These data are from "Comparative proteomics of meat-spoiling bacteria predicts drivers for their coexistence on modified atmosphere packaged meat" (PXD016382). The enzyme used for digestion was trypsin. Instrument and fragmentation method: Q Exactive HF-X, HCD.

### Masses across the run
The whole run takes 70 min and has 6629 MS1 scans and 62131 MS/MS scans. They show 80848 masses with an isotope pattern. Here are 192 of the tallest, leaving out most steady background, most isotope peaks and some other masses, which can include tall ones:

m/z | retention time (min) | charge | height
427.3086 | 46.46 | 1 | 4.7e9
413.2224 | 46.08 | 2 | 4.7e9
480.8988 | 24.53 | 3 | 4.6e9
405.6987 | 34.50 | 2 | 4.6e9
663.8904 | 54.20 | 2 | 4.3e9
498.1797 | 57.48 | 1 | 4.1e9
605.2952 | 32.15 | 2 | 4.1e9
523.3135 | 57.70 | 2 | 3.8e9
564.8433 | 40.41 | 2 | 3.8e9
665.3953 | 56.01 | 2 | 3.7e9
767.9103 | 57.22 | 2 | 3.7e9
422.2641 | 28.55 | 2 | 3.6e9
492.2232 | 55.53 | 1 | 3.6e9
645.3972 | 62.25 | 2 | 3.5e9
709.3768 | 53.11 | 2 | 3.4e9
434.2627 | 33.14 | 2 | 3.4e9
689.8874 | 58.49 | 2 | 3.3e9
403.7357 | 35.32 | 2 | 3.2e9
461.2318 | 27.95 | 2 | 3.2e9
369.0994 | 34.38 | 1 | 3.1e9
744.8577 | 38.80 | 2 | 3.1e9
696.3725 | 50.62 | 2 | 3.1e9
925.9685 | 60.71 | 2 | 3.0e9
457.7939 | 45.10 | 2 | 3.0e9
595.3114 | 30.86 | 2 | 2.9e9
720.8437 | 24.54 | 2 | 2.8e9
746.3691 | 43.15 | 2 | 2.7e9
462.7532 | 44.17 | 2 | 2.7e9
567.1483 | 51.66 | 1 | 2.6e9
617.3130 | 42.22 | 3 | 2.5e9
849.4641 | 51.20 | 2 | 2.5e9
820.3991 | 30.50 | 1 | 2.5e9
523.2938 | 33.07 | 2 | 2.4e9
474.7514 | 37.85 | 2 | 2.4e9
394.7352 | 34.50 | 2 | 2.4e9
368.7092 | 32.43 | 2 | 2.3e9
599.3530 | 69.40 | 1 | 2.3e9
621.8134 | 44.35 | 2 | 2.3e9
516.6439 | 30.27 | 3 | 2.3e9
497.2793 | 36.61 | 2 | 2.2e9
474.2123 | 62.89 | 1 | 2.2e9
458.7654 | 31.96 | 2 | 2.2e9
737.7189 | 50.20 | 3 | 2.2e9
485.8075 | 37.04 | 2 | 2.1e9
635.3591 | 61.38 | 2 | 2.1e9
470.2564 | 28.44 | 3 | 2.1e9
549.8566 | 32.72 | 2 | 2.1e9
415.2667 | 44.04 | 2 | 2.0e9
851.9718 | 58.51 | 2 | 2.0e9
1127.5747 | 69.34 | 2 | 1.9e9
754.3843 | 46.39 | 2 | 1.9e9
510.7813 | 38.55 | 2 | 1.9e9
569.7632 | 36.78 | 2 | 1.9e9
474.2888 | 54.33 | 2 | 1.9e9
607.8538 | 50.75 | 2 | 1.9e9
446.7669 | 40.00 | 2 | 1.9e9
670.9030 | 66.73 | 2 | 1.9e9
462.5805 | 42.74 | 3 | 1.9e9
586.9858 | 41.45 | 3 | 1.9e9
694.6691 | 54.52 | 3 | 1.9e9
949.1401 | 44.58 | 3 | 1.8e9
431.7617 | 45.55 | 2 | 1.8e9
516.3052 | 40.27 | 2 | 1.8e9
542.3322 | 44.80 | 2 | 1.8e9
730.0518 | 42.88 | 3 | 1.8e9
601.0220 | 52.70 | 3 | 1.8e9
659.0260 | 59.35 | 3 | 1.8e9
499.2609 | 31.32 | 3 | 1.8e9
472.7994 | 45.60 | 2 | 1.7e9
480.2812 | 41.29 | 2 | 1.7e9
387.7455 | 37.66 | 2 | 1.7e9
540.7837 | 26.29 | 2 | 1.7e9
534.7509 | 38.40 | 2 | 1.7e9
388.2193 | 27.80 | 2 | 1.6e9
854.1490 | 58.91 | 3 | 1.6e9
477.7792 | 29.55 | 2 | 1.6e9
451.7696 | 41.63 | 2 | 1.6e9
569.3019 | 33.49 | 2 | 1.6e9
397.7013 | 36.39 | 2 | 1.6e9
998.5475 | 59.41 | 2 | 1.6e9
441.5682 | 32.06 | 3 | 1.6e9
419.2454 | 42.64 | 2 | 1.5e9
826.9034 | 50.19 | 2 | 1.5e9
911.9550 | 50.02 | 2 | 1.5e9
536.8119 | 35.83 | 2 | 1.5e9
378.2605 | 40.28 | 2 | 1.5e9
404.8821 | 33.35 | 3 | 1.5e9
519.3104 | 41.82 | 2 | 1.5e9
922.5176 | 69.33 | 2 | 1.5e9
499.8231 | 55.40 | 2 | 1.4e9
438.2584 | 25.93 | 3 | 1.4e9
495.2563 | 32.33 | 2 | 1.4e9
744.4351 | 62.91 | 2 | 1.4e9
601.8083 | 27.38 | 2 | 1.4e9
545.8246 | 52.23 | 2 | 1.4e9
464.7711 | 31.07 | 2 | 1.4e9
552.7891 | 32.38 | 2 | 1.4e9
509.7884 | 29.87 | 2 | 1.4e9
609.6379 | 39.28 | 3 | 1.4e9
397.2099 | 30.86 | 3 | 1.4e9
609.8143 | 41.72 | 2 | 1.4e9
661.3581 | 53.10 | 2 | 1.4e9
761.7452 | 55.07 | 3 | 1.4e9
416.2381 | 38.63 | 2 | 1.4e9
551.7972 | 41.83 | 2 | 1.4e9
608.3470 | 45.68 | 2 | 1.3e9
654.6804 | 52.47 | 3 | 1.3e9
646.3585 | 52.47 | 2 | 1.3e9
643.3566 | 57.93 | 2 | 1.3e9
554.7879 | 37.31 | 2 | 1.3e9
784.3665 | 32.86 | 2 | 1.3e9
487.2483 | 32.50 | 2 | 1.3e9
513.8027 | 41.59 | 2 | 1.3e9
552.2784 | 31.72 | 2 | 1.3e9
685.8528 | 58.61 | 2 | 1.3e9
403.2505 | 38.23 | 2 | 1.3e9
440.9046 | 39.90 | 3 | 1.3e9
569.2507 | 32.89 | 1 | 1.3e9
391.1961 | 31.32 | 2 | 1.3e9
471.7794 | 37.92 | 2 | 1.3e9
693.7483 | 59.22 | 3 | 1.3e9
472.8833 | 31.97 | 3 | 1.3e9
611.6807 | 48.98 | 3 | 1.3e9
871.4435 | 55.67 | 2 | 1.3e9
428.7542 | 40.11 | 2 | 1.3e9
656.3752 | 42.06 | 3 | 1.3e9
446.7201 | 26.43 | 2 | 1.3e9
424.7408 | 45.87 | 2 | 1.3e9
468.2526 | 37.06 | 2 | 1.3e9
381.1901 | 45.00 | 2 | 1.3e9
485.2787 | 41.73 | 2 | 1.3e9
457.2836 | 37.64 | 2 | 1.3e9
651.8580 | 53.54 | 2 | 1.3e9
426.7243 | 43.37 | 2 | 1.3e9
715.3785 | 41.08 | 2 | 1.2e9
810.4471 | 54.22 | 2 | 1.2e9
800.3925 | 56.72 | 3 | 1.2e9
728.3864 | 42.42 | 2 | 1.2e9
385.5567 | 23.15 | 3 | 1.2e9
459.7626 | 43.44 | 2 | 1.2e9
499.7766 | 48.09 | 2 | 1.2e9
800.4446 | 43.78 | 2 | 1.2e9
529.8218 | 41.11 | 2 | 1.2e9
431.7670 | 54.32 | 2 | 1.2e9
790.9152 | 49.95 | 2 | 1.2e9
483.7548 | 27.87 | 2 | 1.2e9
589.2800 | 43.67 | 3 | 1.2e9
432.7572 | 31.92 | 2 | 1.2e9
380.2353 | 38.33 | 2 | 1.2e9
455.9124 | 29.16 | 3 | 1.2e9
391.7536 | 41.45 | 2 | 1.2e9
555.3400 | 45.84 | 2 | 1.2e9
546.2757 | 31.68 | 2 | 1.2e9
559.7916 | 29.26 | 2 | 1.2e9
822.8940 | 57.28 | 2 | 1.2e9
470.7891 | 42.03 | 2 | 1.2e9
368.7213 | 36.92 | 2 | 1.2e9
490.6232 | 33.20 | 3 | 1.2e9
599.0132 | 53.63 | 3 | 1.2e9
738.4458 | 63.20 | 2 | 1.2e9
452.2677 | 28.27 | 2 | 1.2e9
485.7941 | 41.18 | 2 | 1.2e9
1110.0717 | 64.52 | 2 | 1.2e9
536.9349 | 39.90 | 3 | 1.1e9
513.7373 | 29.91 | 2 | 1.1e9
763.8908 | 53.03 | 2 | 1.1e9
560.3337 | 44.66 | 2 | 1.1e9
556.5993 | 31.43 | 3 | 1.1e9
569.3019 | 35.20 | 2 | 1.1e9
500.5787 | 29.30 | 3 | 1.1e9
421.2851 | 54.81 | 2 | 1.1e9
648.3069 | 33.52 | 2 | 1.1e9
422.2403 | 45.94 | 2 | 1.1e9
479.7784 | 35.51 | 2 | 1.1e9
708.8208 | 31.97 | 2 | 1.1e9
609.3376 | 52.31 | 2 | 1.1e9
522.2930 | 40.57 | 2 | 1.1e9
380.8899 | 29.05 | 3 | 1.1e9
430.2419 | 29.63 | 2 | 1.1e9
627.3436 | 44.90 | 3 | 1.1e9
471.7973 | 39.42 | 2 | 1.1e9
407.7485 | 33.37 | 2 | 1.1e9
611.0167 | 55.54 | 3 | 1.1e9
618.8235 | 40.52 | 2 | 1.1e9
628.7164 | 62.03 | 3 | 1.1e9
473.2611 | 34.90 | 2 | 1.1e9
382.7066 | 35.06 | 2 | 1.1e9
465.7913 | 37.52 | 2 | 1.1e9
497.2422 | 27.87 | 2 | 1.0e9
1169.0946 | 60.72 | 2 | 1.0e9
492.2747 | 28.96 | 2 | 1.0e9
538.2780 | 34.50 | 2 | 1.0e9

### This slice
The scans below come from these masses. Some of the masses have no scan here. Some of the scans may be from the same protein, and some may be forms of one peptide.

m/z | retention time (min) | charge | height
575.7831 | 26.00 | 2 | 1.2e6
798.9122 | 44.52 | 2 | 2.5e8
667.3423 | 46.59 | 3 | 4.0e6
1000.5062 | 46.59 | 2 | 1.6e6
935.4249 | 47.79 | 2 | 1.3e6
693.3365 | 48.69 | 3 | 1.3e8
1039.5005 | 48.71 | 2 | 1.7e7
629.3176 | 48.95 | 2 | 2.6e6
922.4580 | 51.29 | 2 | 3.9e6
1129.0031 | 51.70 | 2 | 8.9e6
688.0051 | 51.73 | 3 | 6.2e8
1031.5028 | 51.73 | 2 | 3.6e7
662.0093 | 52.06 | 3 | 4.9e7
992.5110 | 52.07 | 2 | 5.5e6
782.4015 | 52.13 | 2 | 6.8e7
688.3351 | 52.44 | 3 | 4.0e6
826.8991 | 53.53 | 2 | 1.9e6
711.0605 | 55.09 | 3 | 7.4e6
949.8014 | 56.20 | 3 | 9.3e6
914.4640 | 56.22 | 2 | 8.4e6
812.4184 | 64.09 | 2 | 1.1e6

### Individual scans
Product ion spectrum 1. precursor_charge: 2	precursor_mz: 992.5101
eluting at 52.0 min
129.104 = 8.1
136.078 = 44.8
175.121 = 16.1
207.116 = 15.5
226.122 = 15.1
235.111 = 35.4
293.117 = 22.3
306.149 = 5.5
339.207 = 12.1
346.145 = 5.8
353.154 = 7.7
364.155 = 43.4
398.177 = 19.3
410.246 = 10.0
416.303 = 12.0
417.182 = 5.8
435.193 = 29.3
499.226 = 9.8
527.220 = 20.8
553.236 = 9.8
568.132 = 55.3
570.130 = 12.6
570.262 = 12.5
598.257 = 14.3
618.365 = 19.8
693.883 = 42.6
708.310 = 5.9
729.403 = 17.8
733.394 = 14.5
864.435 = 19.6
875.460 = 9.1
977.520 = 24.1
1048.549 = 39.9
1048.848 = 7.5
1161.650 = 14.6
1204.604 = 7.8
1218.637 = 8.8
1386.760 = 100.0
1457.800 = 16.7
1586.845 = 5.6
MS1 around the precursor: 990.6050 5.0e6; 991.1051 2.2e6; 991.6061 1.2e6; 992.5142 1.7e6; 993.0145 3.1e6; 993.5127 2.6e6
Assignments: 175.121 y1 +R, 416.303 y3 +LK, 618.365 y5 +SD, 733.394 y6 +D, 864.435 y7 +M, 977.520 y8 +L, 1161.650 y10 +LA, 1386.760 y12 +PQ, 693.883 y12++, 1457.800 y13 +A, 729.403 y13++, 1586.845 y14 +E, 875.460 y15++ +Y, 235.111 b2 +YA, 398.177 b3 +Y, 527.220 b4 +E, 598.257 b5 +A, 207.116 a2, 499.226 a4, 570.262 a5, 226.122 int PQ, 293.117 int YE, 339.207 int PQL, 346.145 int AYE-H2O, 364.155 int AYE, 410.246 int APQL, 435.193 int AYEA, 136.078 immonium Y
Match: YAYEAPQLALMDSDLKR (0.99)

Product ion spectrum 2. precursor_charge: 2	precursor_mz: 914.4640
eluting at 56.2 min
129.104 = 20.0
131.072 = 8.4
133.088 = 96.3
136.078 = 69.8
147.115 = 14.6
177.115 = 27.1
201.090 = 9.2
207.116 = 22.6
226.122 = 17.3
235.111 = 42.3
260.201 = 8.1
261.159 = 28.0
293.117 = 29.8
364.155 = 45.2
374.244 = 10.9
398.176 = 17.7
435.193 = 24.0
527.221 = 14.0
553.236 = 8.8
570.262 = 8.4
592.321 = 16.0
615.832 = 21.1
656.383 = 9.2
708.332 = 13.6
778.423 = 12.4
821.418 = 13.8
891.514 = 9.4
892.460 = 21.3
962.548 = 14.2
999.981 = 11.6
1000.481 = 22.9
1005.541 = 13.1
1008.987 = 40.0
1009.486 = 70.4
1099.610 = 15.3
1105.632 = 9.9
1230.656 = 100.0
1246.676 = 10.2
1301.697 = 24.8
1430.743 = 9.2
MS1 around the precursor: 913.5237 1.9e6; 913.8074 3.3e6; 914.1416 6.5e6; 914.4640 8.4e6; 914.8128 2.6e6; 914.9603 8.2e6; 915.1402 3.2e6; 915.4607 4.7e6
Compared with scan 1, this peptide measures about 156.09 Da lighter. Recurring here: scan 1's b2, b3 and b4. Moved by the same mass, divided by the ion's charge: that scan's y7 to 708.332 (y6 here), y8 to 821.418 (y7 here), y10 to 1005.541 (y9 here), y12 to 1230.656 (y11 here), y12++ to 615.832 (y11++ here).
Assignments: 147.115 y1 +K, 260.201 y2 +L, 708.332 y6, 821.418 y7 +L, 892.460 y8 +A, 1005.541 y9 +L, 1230.656 y11 +PQ, 615.832 y11++, 1301.697 y12 +A, 1430.743 y13 +E, 235.111 b2 +YA, 398.176 b3 +Y, 527.221 b4 +E, 129.104 y1-H2O, 207.116 a2, 201.090 int EA, 226.122 int PQ, 293.117 int YE, 364.155 int AYE, 435.193 int AYEA, 136.078 immonium Y
Match: YAYEAPQLALMDSDLK (0.90)

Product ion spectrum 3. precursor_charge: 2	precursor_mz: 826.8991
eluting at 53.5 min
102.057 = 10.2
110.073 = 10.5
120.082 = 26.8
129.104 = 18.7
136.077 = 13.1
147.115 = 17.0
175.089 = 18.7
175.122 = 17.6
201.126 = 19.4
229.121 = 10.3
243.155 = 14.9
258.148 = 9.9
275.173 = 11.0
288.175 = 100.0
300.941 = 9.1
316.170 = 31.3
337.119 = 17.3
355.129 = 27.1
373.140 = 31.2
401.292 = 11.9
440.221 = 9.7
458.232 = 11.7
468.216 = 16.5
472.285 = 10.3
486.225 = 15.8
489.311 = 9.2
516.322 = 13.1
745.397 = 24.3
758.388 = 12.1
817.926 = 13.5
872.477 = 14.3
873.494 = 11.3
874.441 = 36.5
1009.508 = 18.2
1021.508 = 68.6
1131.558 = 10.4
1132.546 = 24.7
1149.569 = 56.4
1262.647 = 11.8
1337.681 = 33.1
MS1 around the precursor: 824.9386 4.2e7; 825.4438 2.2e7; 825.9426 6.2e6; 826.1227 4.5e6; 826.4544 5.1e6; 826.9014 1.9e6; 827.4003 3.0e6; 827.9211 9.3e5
Assignments: 175.122 y1 +R, 401.292 y3 +LL, 516.322 y4 +D, 745.397 y6 +ND, 874.441 y7 +E, 1021.508 y8 +F, 1149.569 y9 +Q, 1262.647 y10 +I, 1131.558 y9-H2O, 1132.546 y9-NH3, 373.140 b4-H2O, 486.225 b5-H2O, 102.057 a1, 201.126 int SI, 229.121 int DL, 120.082 immonium F
Match: ESSSIQFENDDLLR (0.90)

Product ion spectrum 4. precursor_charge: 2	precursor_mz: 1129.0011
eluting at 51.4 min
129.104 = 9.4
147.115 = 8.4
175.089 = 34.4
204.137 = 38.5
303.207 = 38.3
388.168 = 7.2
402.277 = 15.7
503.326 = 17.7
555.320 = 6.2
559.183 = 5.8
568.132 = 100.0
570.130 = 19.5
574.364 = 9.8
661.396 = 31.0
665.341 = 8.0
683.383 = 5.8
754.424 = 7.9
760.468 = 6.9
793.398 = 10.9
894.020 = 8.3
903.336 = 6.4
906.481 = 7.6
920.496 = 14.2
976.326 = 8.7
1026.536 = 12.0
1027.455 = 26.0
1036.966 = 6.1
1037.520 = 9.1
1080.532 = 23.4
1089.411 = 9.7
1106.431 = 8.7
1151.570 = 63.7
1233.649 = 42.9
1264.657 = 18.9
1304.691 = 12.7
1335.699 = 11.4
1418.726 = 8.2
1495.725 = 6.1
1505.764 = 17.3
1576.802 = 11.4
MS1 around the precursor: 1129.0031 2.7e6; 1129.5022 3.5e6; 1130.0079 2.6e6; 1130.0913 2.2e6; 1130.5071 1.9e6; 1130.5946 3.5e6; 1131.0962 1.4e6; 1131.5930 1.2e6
Assignments: 147.115 y1 +K, 204.137 y2 +G, 303.207 y3 +V, 402.277 y4 +V, 503.326 y5 +T, 574.364 y6 +A, 661.396 y7 +S, 760.468 y8 +V, 920.496 y9 +C[Carbamidomethyl], 1080.532 y10 +C[Carbamidomethyl], 1151.570 y11 +A, 1264.657 y12 +I, 1335.699 y13 +A, 1495.725 y14 +C[Carbamidomethyl], 388.168 b3 +ANW[Oxidation], 1106.431 b10, 129.104 y1-H2O, 1027.455 y19-H2O++, 976.326 b9-NH3, 1089.411 b10-NH3
Match: ANW[Oxidation]GSDDC[Carbamidomethyl]AIAC[Carbamidomethyl]C[Carbamidomethyl]VSATVVGK (0.70)

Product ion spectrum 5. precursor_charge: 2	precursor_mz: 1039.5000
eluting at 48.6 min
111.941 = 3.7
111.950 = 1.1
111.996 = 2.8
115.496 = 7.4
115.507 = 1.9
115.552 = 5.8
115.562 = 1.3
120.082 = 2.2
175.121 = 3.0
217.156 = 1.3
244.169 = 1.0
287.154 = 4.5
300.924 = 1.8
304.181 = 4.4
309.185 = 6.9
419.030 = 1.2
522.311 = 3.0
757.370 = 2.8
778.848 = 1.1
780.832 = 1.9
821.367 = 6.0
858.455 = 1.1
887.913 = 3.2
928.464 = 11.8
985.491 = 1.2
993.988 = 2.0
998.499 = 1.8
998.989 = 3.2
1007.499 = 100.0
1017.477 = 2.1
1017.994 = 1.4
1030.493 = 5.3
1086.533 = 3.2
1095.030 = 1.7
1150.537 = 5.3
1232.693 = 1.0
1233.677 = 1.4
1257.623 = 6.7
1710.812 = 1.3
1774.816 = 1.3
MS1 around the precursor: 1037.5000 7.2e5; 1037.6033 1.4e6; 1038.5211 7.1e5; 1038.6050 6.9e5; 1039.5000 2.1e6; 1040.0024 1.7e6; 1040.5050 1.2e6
Assignments: 175.121 y1 +R, 522.311 y4 +FIS, 928.464 y7 +YNE, 1257.623 y10 +TLD, 1774.816 y15, 887.913 y15++, 304.181 b2 +FR, 821.367 b7, 1150.537 b10 +TLD, 778.848 b13++ +YNE, 1710.812 y15-CH4SO, 287.154 b2-NH3, 757.370 b7-CH4SO, 1086.533 b10-CH4SO, 1007.499 parent-CH4SO++, 1030.493 parent-H2O++, 120.082 immonium F
Match: FRPM[Oxidation]TGDTLDYNEFISR (0.90)

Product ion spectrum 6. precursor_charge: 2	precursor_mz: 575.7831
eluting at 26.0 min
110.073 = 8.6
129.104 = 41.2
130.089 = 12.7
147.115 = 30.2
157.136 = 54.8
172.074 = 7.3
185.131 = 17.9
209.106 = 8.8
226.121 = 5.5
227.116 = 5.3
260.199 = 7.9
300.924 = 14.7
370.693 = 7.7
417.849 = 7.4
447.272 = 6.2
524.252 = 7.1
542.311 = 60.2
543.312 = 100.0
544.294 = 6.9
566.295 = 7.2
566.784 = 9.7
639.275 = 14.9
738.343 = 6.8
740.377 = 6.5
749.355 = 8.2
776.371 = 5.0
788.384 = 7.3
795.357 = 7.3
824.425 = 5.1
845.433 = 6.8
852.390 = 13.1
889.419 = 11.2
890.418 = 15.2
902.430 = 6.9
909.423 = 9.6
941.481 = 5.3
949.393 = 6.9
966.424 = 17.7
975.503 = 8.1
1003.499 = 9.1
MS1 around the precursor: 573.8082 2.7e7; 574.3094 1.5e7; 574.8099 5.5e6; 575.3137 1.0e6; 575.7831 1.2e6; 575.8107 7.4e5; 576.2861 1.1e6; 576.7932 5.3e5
Assignments: 147.115 y1 +K, 524.252 y4 +EM[Oxidation]T, 639.275 y5 +D, 738.343 y6 +V, 795.357 y7 +G, 852.390 y8 +G, 966.424 y9 +N, 185.131 b2 +AI, 129.104 y1-H2O, 130.089 y1-NH3, 788.384 y8-CH4SO, 902.430 y9-CH4SO, 157.136 a2
Match: AINGGVDEM[Oxidation]TK (0.99)

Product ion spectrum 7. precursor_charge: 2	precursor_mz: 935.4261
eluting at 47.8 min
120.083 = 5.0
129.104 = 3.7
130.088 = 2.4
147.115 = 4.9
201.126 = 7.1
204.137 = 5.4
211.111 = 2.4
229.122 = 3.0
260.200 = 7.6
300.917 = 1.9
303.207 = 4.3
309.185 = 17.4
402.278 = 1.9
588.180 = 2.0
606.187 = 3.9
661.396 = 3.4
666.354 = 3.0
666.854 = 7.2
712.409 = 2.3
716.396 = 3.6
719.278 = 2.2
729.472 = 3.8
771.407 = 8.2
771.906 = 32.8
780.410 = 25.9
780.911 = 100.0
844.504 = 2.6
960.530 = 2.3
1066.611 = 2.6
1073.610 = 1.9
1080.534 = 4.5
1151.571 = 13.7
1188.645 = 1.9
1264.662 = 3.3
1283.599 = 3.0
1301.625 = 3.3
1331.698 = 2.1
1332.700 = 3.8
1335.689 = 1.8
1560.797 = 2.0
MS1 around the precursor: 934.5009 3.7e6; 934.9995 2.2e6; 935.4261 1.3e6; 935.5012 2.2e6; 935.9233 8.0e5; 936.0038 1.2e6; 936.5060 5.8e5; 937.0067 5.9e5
Assignments: 147.115 y1 +K, 204.137 y2 +G, 303.207 y3 +V, 402.278 y4 +V, 661.396 y7 +SAT, 1080.534 y10 +C[Carbamidomethyl]C[Carbamidomethyl]V, 1151.571 y11 +A, 1264.662 y12 +I, 1335.689 y13 +A, 606.187 b6, 719.278 b7 +I, 129.104 y1-H2O, 130.088 y1-NH3, 588.180 b6-H2O
Match: GSDDC[Carbamidomethyl]AIAC[Carbamidomethyl]C[Carbamidomethyl]VSATVVGK (0.99)

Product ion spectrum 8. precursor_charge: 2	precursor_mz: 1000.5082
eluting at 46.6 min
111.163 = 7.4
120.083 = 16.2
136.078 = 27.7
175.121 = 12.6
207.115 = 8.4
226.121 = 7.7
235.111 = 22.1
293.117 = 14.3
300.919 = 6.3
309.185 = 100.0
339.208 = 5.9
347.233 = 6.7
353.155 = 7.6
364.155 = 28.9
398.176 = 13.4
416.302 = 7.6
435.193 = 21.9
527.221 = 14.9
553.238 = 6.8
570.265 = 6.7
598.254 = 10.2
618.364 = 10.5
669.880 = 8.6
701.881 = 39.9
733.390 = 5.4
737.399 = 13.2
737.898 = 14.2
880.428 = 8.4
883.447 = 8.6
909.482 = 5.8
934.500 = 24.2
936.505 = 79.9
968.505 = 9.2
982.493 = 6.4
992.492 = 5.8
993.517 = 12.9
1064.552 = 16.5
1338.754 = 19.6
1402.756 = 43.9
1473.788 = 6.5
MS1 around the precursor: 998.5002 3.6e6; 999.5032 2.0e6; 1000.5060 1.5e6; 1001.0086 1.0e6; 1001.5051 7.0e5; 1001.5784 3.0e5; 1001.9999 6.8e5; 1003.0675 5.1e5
Relative to scan 1, the neutral mass is about 16.00 Da heavier. Shared peaks include scan 1's b2, b3, b4, b5, y1, y3, y5 and y6. Shifted by that mass, divided by the ion's charge: scan 1's y7 to 880.428, y8 to 993.517, y12 to 1402.756, y12++ to 701.881, y13 to 1473.788.
Assignments: 175.121 y1 +R, 416.302 y3 +LK, 618.364 y5 +SD, 733.390 y6 +D, 880.428 y7 +M[Oxidation], 993.517 y8 +L, 1064.552 y9 +A, 1402.756 y12 +PQL, 701.881 y12++, 1473.788 y13 +A, 737.399 y13++, 883.447 y15++ +YE, 235.111 b2 +YA, 398.176 b3 +Y, 527.221 b4 +E, 598.254 b5 +A, 1338.754 y12-CH4SO, 669.880 y12-CH4SO++, 207.115 a2, 570.265 a5, 968.505 parent-CH4SO++, 226.121 int PQ, 293.117 int YE, 339.208 int PQL, 364.155 int AYE, 435.193 int AYEA, 136.078 immonium Y, 737.898 y13++ isotope
Match: YAYEAPQLALM[Oxidation]DSDLKR (0.99)

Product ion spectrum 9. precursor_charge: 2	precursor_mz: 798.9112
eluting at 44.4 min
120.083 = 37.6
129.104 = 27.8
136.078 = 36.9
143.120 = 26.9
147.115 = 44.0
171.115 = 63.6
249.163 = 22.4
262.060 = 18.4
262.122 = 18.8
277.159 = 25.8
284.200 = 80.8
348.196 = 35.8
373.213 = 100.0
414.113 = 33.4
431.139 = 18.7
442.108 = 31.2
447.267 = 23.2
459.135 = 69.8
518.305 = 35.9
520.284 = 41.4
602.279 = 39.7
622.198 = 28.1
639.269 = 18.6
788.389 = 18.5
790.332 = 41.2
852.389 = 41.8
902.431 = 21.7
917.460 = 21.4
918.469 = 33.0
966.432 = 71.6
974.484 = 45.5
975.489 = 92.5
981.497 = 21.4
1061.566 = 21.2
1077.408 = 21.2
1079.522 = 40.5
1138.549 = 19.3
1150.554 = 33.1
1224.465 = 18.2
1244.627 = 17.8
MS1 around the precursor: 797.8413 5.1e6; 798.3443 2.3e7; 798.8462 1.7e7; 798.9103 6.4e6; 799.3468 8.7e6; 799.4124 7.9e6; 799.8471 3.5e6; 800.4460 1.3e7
Compared with scan 6, this peptide measures about 446.26 Da heavier. The peaks in common include that scan's y1, y5, y8 and y9.
Assignments: 147.115 y1 +K, 639.269 y5, 852.389 y8 +GGV, 966.432 y9 +N, 1079.522 y10 +I, 1150.554 y11 +A, 171.115 b2 +AV, 284.200 b3 +L, 447.267 b4 +Y, 518.305 b5 +A, 129.104 y1-H2O, 788.389 y8-CH4SO, 902.431 y9-CH4SO, 143.120 a2, 348.196 int LYA, 136.078 immonium Y
Match: AVLYAINGGVDEM[Oxidation]TK (0.99)

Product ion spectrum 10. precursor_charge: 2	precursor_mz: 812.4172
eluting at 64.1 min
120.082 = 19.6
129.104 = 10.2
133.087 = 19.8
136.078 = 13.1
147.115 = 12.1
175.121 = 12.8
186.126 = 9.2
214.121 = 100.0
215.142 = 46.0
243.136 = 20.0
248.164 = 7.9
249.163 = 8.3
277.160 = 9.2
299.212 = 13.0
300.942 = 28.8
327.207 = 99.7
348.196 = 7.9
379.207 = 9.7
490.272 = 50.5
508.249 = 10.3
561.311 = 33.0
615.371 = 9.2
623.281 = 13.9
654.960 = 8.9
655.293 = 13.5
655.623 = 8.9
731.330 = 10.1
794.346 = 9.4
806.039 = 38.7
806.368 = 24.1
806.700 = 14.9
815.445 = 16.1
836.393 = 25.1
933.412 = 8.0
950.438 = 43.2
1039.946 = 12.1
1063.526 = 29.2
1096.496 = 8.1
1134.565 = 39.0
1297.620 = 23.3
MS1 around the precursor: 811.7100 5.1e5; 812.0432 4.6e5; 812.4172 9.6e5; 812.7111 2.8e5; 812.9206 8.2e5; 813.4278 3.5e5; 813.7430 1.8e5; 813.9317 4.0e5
Assignments: 147.115 y1 +K, 248.164 y2 +T, 379.207 y3 +M, 508.249 y4 +E, 623.281 y5 +D, 836.393 y8 +GGV, 950.438 y9 +N, 1063.526 y10 +I, 1134.565 y11 +A, 1297.620 y12 +Y, 214.121 b2 +[Carbamyl]-AV, 327.207 b3 +L, 490.272 b4 +Y, 561.311 b5 +A, 129.104 y1-H2O, 933.412 y9-NH3, 186.126 a2, 299.212 a3, 249.163 int LY-CO, 277.160 int LY, 348.196 int LYA, 136.078 immonium Y
Match: [Carbamyl]-AVLYAINGGVDEMTK (0.90)

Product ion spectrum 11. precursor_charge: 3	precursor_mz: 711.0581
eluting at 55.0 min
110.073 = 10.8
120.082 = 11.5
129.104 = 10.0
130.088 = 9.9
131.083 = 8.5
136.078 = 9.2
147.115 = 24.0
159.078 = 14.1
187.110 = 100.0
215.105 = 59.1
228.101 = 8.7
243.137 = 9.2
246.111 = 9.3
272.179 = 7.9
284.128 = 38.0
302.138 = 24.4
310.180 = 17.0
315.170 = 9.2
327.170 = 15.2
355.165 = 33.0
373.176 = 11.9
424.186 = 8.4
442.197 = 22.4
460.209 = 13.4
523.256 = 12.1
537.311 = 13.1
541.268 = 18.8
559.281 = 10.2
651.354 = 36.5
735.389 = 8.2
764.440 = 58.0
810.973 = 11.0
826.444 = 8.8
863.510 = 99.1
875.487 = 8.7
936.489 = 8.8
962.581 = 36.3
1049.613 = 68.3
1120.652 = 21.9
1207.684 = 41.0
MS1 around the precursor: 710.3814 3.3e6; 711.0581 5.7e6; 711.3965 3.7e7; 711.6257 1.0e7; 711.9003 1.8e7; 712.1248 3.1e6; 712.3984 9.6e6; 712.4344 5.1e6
Assignments: 147.115 y1 +K, 875.487 b9, 735.389 b15++, 936.489 b19++, 129.104 y1-H2O, 130.088 y1-NH3, 826.444 b17-H2O++, 110.073 immonium H, 120.082 immonium F
Match: RTFATGIAGISHAADSLMAIK (0.60)

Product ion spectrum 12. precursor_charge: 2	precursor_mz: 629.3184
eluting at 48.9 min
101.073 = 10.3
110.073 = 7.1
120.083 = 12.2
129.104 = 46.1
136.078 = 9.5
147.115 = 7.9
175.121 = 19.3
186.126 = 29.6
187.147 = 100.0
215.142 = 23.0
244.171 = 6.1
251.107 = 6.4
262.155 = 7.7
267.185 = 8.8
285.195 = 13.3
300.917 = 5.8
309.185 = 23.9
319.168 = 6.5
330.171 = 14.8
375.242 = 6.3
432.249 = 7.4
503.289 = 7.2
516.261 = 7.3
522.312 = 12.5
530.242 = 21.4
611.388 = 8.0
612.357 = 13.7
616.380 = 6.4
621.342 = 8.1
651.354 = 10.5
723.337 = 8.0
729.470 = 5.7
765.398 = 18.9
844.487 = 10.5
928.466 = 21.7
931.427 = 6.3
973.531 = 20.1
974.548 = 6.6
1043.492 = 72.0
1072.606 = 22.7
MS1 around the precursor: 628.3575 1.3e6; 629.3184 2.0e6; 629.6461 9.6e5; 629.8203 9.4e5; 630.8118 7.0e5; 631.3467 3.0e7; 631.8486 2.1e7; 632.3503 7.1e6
Against scan 5, the neutral mass is about 820.36 Da lighter. Shared peaks include scan 5's y1, y4 and y7. Moved by the same mass: scan 5's b10 to 330.171 (b3 here).
Assignments: 175.121 y1 +R, 262.155 y2 +S, 375.242 y3 +I, 522.312 y4 +F, 651.354 y5 +E, 765.398 y6 +N, 928.466 y7 +Y, 1043.492 y8 +D, 215.142 b2 +TL, 330.171 b3 +D, 187.147 a2, 120.083 immonium F, 136.078 immonium Y
Match: TLDYNEFISR (0.99)

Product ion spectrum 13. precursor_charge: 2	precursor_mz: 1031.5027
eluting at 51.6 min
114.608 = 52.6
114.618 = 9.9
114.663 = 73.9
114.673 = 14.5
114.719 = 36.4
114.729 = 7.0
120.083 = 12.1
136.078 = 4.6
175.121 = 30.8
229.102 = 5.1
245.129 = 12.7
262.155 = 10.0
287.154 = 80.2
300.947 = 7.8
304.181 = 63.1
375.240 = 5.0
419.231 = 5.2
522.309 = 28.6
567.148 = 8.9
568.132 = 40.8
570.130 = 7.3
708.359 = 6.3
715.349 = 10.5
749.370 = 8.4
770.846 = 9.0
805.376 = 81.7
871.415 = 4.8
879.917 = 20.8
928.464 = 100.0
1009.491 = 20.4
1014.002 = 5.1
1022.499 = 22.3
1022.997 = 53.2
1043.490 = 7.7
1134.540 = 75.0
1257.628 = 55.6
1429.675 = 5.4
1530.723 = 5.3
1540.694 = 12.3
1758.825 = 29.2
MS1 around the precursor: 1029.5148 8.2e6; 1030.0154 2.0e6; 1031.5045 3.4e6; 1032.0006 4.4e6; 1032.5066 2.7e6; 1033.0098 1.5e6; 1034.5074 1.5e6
Against scan 5, this peptide measures about 15.99 Da lighter. Shared peaks include scan 5's b2, y1, y4, y7 and y10. Moved by the same mass, divided by the ion's charge: that scan's b7 to 805.376, b10 to 1134.540, b13++ to 770.846, y15 to 1758.825, y15++ to 879.917.
Assignments: 175.121 y1 +R, 262.155 y2 +S, 375.240 y3 +I, 522.309 y4 +F, 928.464 y7 +YNE, 1043.490 y8 +D, 1257.628 y10 +TL, 1429.675 y12 +GD, 715.349 y12++, 1530.723 y13 +T, 1758.825 y15 +PM, 879.917 y15++, 304.181 b2 +FR, 805.376 b7, 1134.540 b10 +TLD, 1540.694 b13 +YNE, 770.846 b13++, 245.129 y2-NH3, 287.154 b2-NH3, 1022.499 parent-H2O++, 1022.997 parent-NH3++, 229.102 int PM, 120.083 immonium F, 136.078 immonium Y
Match: FRPMTGDTLDYNEFISR (0.99)

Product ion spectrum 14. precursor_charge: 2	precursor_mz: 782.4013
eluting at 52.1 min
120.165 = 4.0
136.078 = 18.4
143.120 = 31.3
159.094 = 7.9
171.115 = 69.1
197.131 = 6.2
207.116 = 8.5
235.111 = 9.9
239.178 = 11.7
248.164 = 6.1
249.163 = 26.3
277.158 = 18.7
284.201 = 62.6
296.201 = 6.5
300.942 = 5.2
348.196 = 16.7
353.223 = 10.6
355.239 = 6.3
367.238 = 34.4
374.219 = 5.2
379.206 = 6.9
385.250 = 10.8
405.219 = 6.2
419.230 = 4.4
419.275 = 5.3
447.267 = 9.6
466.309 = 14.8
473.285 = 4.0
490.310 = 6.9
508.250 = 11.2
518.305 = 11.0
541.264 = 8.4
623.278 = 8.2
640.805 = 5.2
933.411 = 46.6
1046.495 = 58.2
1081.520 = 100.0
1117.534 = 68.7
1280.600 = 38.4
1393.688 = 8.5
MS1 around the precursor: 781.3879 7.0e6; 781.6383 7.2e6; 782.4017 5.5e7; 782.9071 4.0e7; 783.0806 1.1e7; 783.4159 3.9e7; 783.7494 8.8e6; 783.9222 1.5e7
Against scan 9, this peptide measures about 33.02 Da lighter. The peaks in common include scan 9's b2, b3, b4 and b5. Moved by the same mass: scan 9's y9 to 933.411, y10 to 1046.495, y11 to 1117.534.
Assignments: 248.164 y2 +TK, 379.206 y3 +M, 508.250 y4 +E, 623.278 y5 +D, 933.411 y9, 1046.495 y10 +I, 1117.534 y11 +A, 1280.600 y12 +Y, 640.805 y12++, 1393.688 y13 +L, 171.115 b2 +AV, 284.201 b3 +L, 447.267 b4 +Y, 518.305 b5 +A, 143.120 a2, 490.310 a5, 207.116 int YA-CO, 235.111 int YA, 249.163 int LY-CO, 277.158 int LY, 348.196 int LYA, 136.078 immonium Y
Match: AVLYAIN[Ammonia-loss]GGVDEMTK (0.70)

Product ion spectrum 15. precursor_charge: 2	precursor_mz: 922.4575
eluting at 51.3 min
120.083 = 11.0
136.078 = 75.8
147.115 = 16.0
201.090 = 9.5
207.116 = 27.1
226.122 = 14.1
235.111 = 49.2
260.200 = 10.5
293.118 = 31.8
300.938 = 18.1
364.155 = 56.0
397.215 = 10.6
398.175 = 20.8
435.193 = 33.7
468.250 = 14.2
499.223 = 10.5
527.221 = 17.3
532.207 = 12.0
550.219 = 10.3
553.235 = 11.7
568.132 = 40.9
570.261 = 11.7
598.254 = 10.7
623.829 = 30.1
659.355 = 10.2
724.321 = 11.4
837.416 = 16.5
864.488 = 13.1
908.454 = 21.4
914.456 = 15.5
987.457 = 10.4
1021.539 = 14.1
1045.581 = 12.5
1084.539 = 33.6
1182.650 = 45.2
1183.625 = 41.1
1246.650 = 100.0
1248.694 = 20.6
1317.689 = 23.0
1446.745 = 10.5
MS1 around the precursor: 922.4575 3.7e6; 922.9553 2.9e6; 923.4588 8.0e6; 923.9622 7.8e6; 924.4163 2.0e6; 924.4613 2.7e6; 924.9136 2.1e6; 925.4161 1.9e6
Relative to scan 2, the neutral mass is about 15.99 Da heavier. Shared peaks include that scan's b2, b3, b4, y1 and y2. Moved by the same mass: that scan's y6 to 724.321, y7 to 837.416, y8 to 908.454, y9 to 1021.539, y11 to 1246.650.
Assignments: 147.115 y1 +K, 260.200 y2 +L, 724.321 y6, 837.416 y7 +L, 908.454 y8 +A, 1021.539 y9 +L, 1246.650 y11 +PQ, 623.829 y11++, 1317.689 y12 +A, 659.355 y12++, 1446.745 y13 +E, 235.111 b2 +YA, 398.175 b3 +Y, 527.221 b4 +E, 598.254 b5 +A, 1182.650 y11-CH4SO, 207.116 a2, 499.223 a4, 570.261 a5, 201.090 int EA, 226.122 int PQ, 293.118 int YE, 364.155 int AYE, 435.193 int AYEA, 136.078 immonium Y
Match: YAYEAPQLALM[Oxidation]DSDLK (0.99)

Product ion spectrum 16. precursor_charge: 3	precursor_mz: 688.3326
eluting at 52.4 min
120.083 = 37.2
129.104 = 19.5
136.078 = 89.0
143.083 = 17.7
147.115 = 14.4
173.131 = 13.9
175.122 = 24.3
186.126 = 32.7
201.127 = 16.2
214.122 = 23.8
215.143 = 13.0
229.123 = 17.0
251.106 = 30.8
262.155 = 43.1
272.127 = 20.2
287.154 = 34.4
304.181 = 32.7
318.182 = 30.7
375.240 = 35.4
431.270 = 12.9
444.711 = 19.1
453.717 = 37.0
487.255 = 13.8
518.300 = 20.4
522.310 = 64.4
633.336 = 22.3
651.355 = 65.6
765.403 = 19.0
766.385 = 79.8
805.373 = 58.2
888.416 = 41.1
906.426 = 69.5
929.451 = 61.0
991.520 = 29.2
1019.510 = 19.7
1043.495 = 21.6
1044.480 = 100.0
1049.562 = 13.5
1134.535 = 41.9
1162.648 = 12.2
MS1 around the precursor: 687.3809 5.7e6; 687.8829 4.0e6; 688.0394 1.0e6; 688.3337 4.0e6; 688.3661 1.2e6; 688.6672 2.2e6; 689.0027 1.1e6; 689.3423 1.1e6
Compared with scan 13, the neutral mass is about 0.99 Da heavier. Recurring here: scan 13's b2, b7, b10, y1, y2, y3 and y4. Moved by the same mass: scan 13's y7 to 929.451, y8 to 1044.480.
Assignments: 175.122 y1 +R, 262.155 y2 +S, 375.240 y3 +I, 522.310 y4 +F, 651.355 y5 +E, 766.385 y6 +N[Deamidated], 929.451 y7 +Y, 1044.480 y8 +D, 304.181 b2 +FR, 805.373 b7, 906.426 b8 +T, 453.717 b8++, 1019.510 b9 +L, 1134.535 b10 +D, 287.154 b2-NH3, 888.416 b8-H2O, 444.711 b8-H2O++, 991.520 a9, 173.131 int IS-CO, 201.127 int IS, 215.143 int TL, 229.123 int LD, 120.083 immonium F, 136.078 immonium Y
Match: FRPMTGDTLDYN[Deamidated]EFISR (0.98)

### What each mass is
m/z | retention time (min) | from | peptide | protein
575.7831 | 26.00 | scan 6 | AINGGVDEM[Oxidation]TK | pflB
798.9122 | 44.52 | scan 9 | AVLYAINGGVDEM[Oxidation]TK | pflB
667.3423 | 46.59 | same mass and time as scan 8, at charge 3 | YAYEAPQLALM[Oxidation]DSDLKR | pflB
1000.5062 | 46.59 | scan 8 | YAYEAPQLALM[Oxidation]DSDLKR | pflB
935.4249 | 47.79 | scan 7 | GSDDC[Carbamidomethyl]AIAC[Carbamidomethyl]C[Carbamidomethyl]VSATVVGK | pflB
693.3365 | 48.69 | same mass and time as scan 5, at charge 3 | FRPM[Oxidation]TGDTLDYNEFISR | pflB
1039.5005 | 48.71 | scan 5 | FRPM[Oxidation]TGDTLDYNEFISR | pflB
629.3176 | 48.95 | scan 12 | TLDYNEFISR | pflB
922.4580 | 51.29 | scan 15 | YAYEAPQLALM[Oxidation]DSDLK | pflB
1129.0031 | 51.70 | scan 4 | ANW[Oxidation]GSDDC[Carbamidomethyl]AIAC[Carbamidomethyl]C[Carbamidomethyl]VSATVVGK (uncertain) | pflB, if the peptide is right
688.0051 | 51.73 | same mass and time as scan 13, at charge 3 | FRPMTGDTLDYNEFISR | pflB
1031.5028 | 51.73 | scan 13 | FRPMTGDTLDYNEFISR | pflB
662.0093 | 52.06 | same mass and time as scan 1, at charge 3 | YAYEAPQLALMDSDLKR | pflB
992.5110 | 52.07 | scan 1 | YAYEAPQLALMDSDLKR | pflB
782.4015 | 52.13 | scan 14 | AVLYAIN[Ammonia-loss]GGVDEMTK (uncertain) | pflB, if the peptide is right
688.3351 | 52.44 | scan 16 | FRPMTGDTLDYN[Deamidated]EFISR | pflB
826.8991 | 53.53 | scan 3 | ESSSIQFENDDLLR | pflB
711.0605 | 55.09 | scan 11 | RTFATGIAGISHAADSLMAIK (uncertain) | pflB, if the peptide is right
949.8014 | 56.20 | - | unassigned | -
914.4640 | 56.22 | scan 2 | YAYEAPQLALMDSDLK | pflB
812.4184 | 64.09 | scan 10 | [Carbamyl]-AVLYAINGGVDEMTK | pflB

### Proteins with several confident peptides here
- Scans 1, 2, 3, 5, 6, 7, 8, 9, 10, 12, 13, 15 and 16: 8 peptides of Formate acetyltransferase (pflB, A0AAW9KBM5). These scans cover residues 382-395, 399-416, 430-444, 451-467 and 493-509 of its 748 residues. Scans 4, 11 and 14 may belong here too.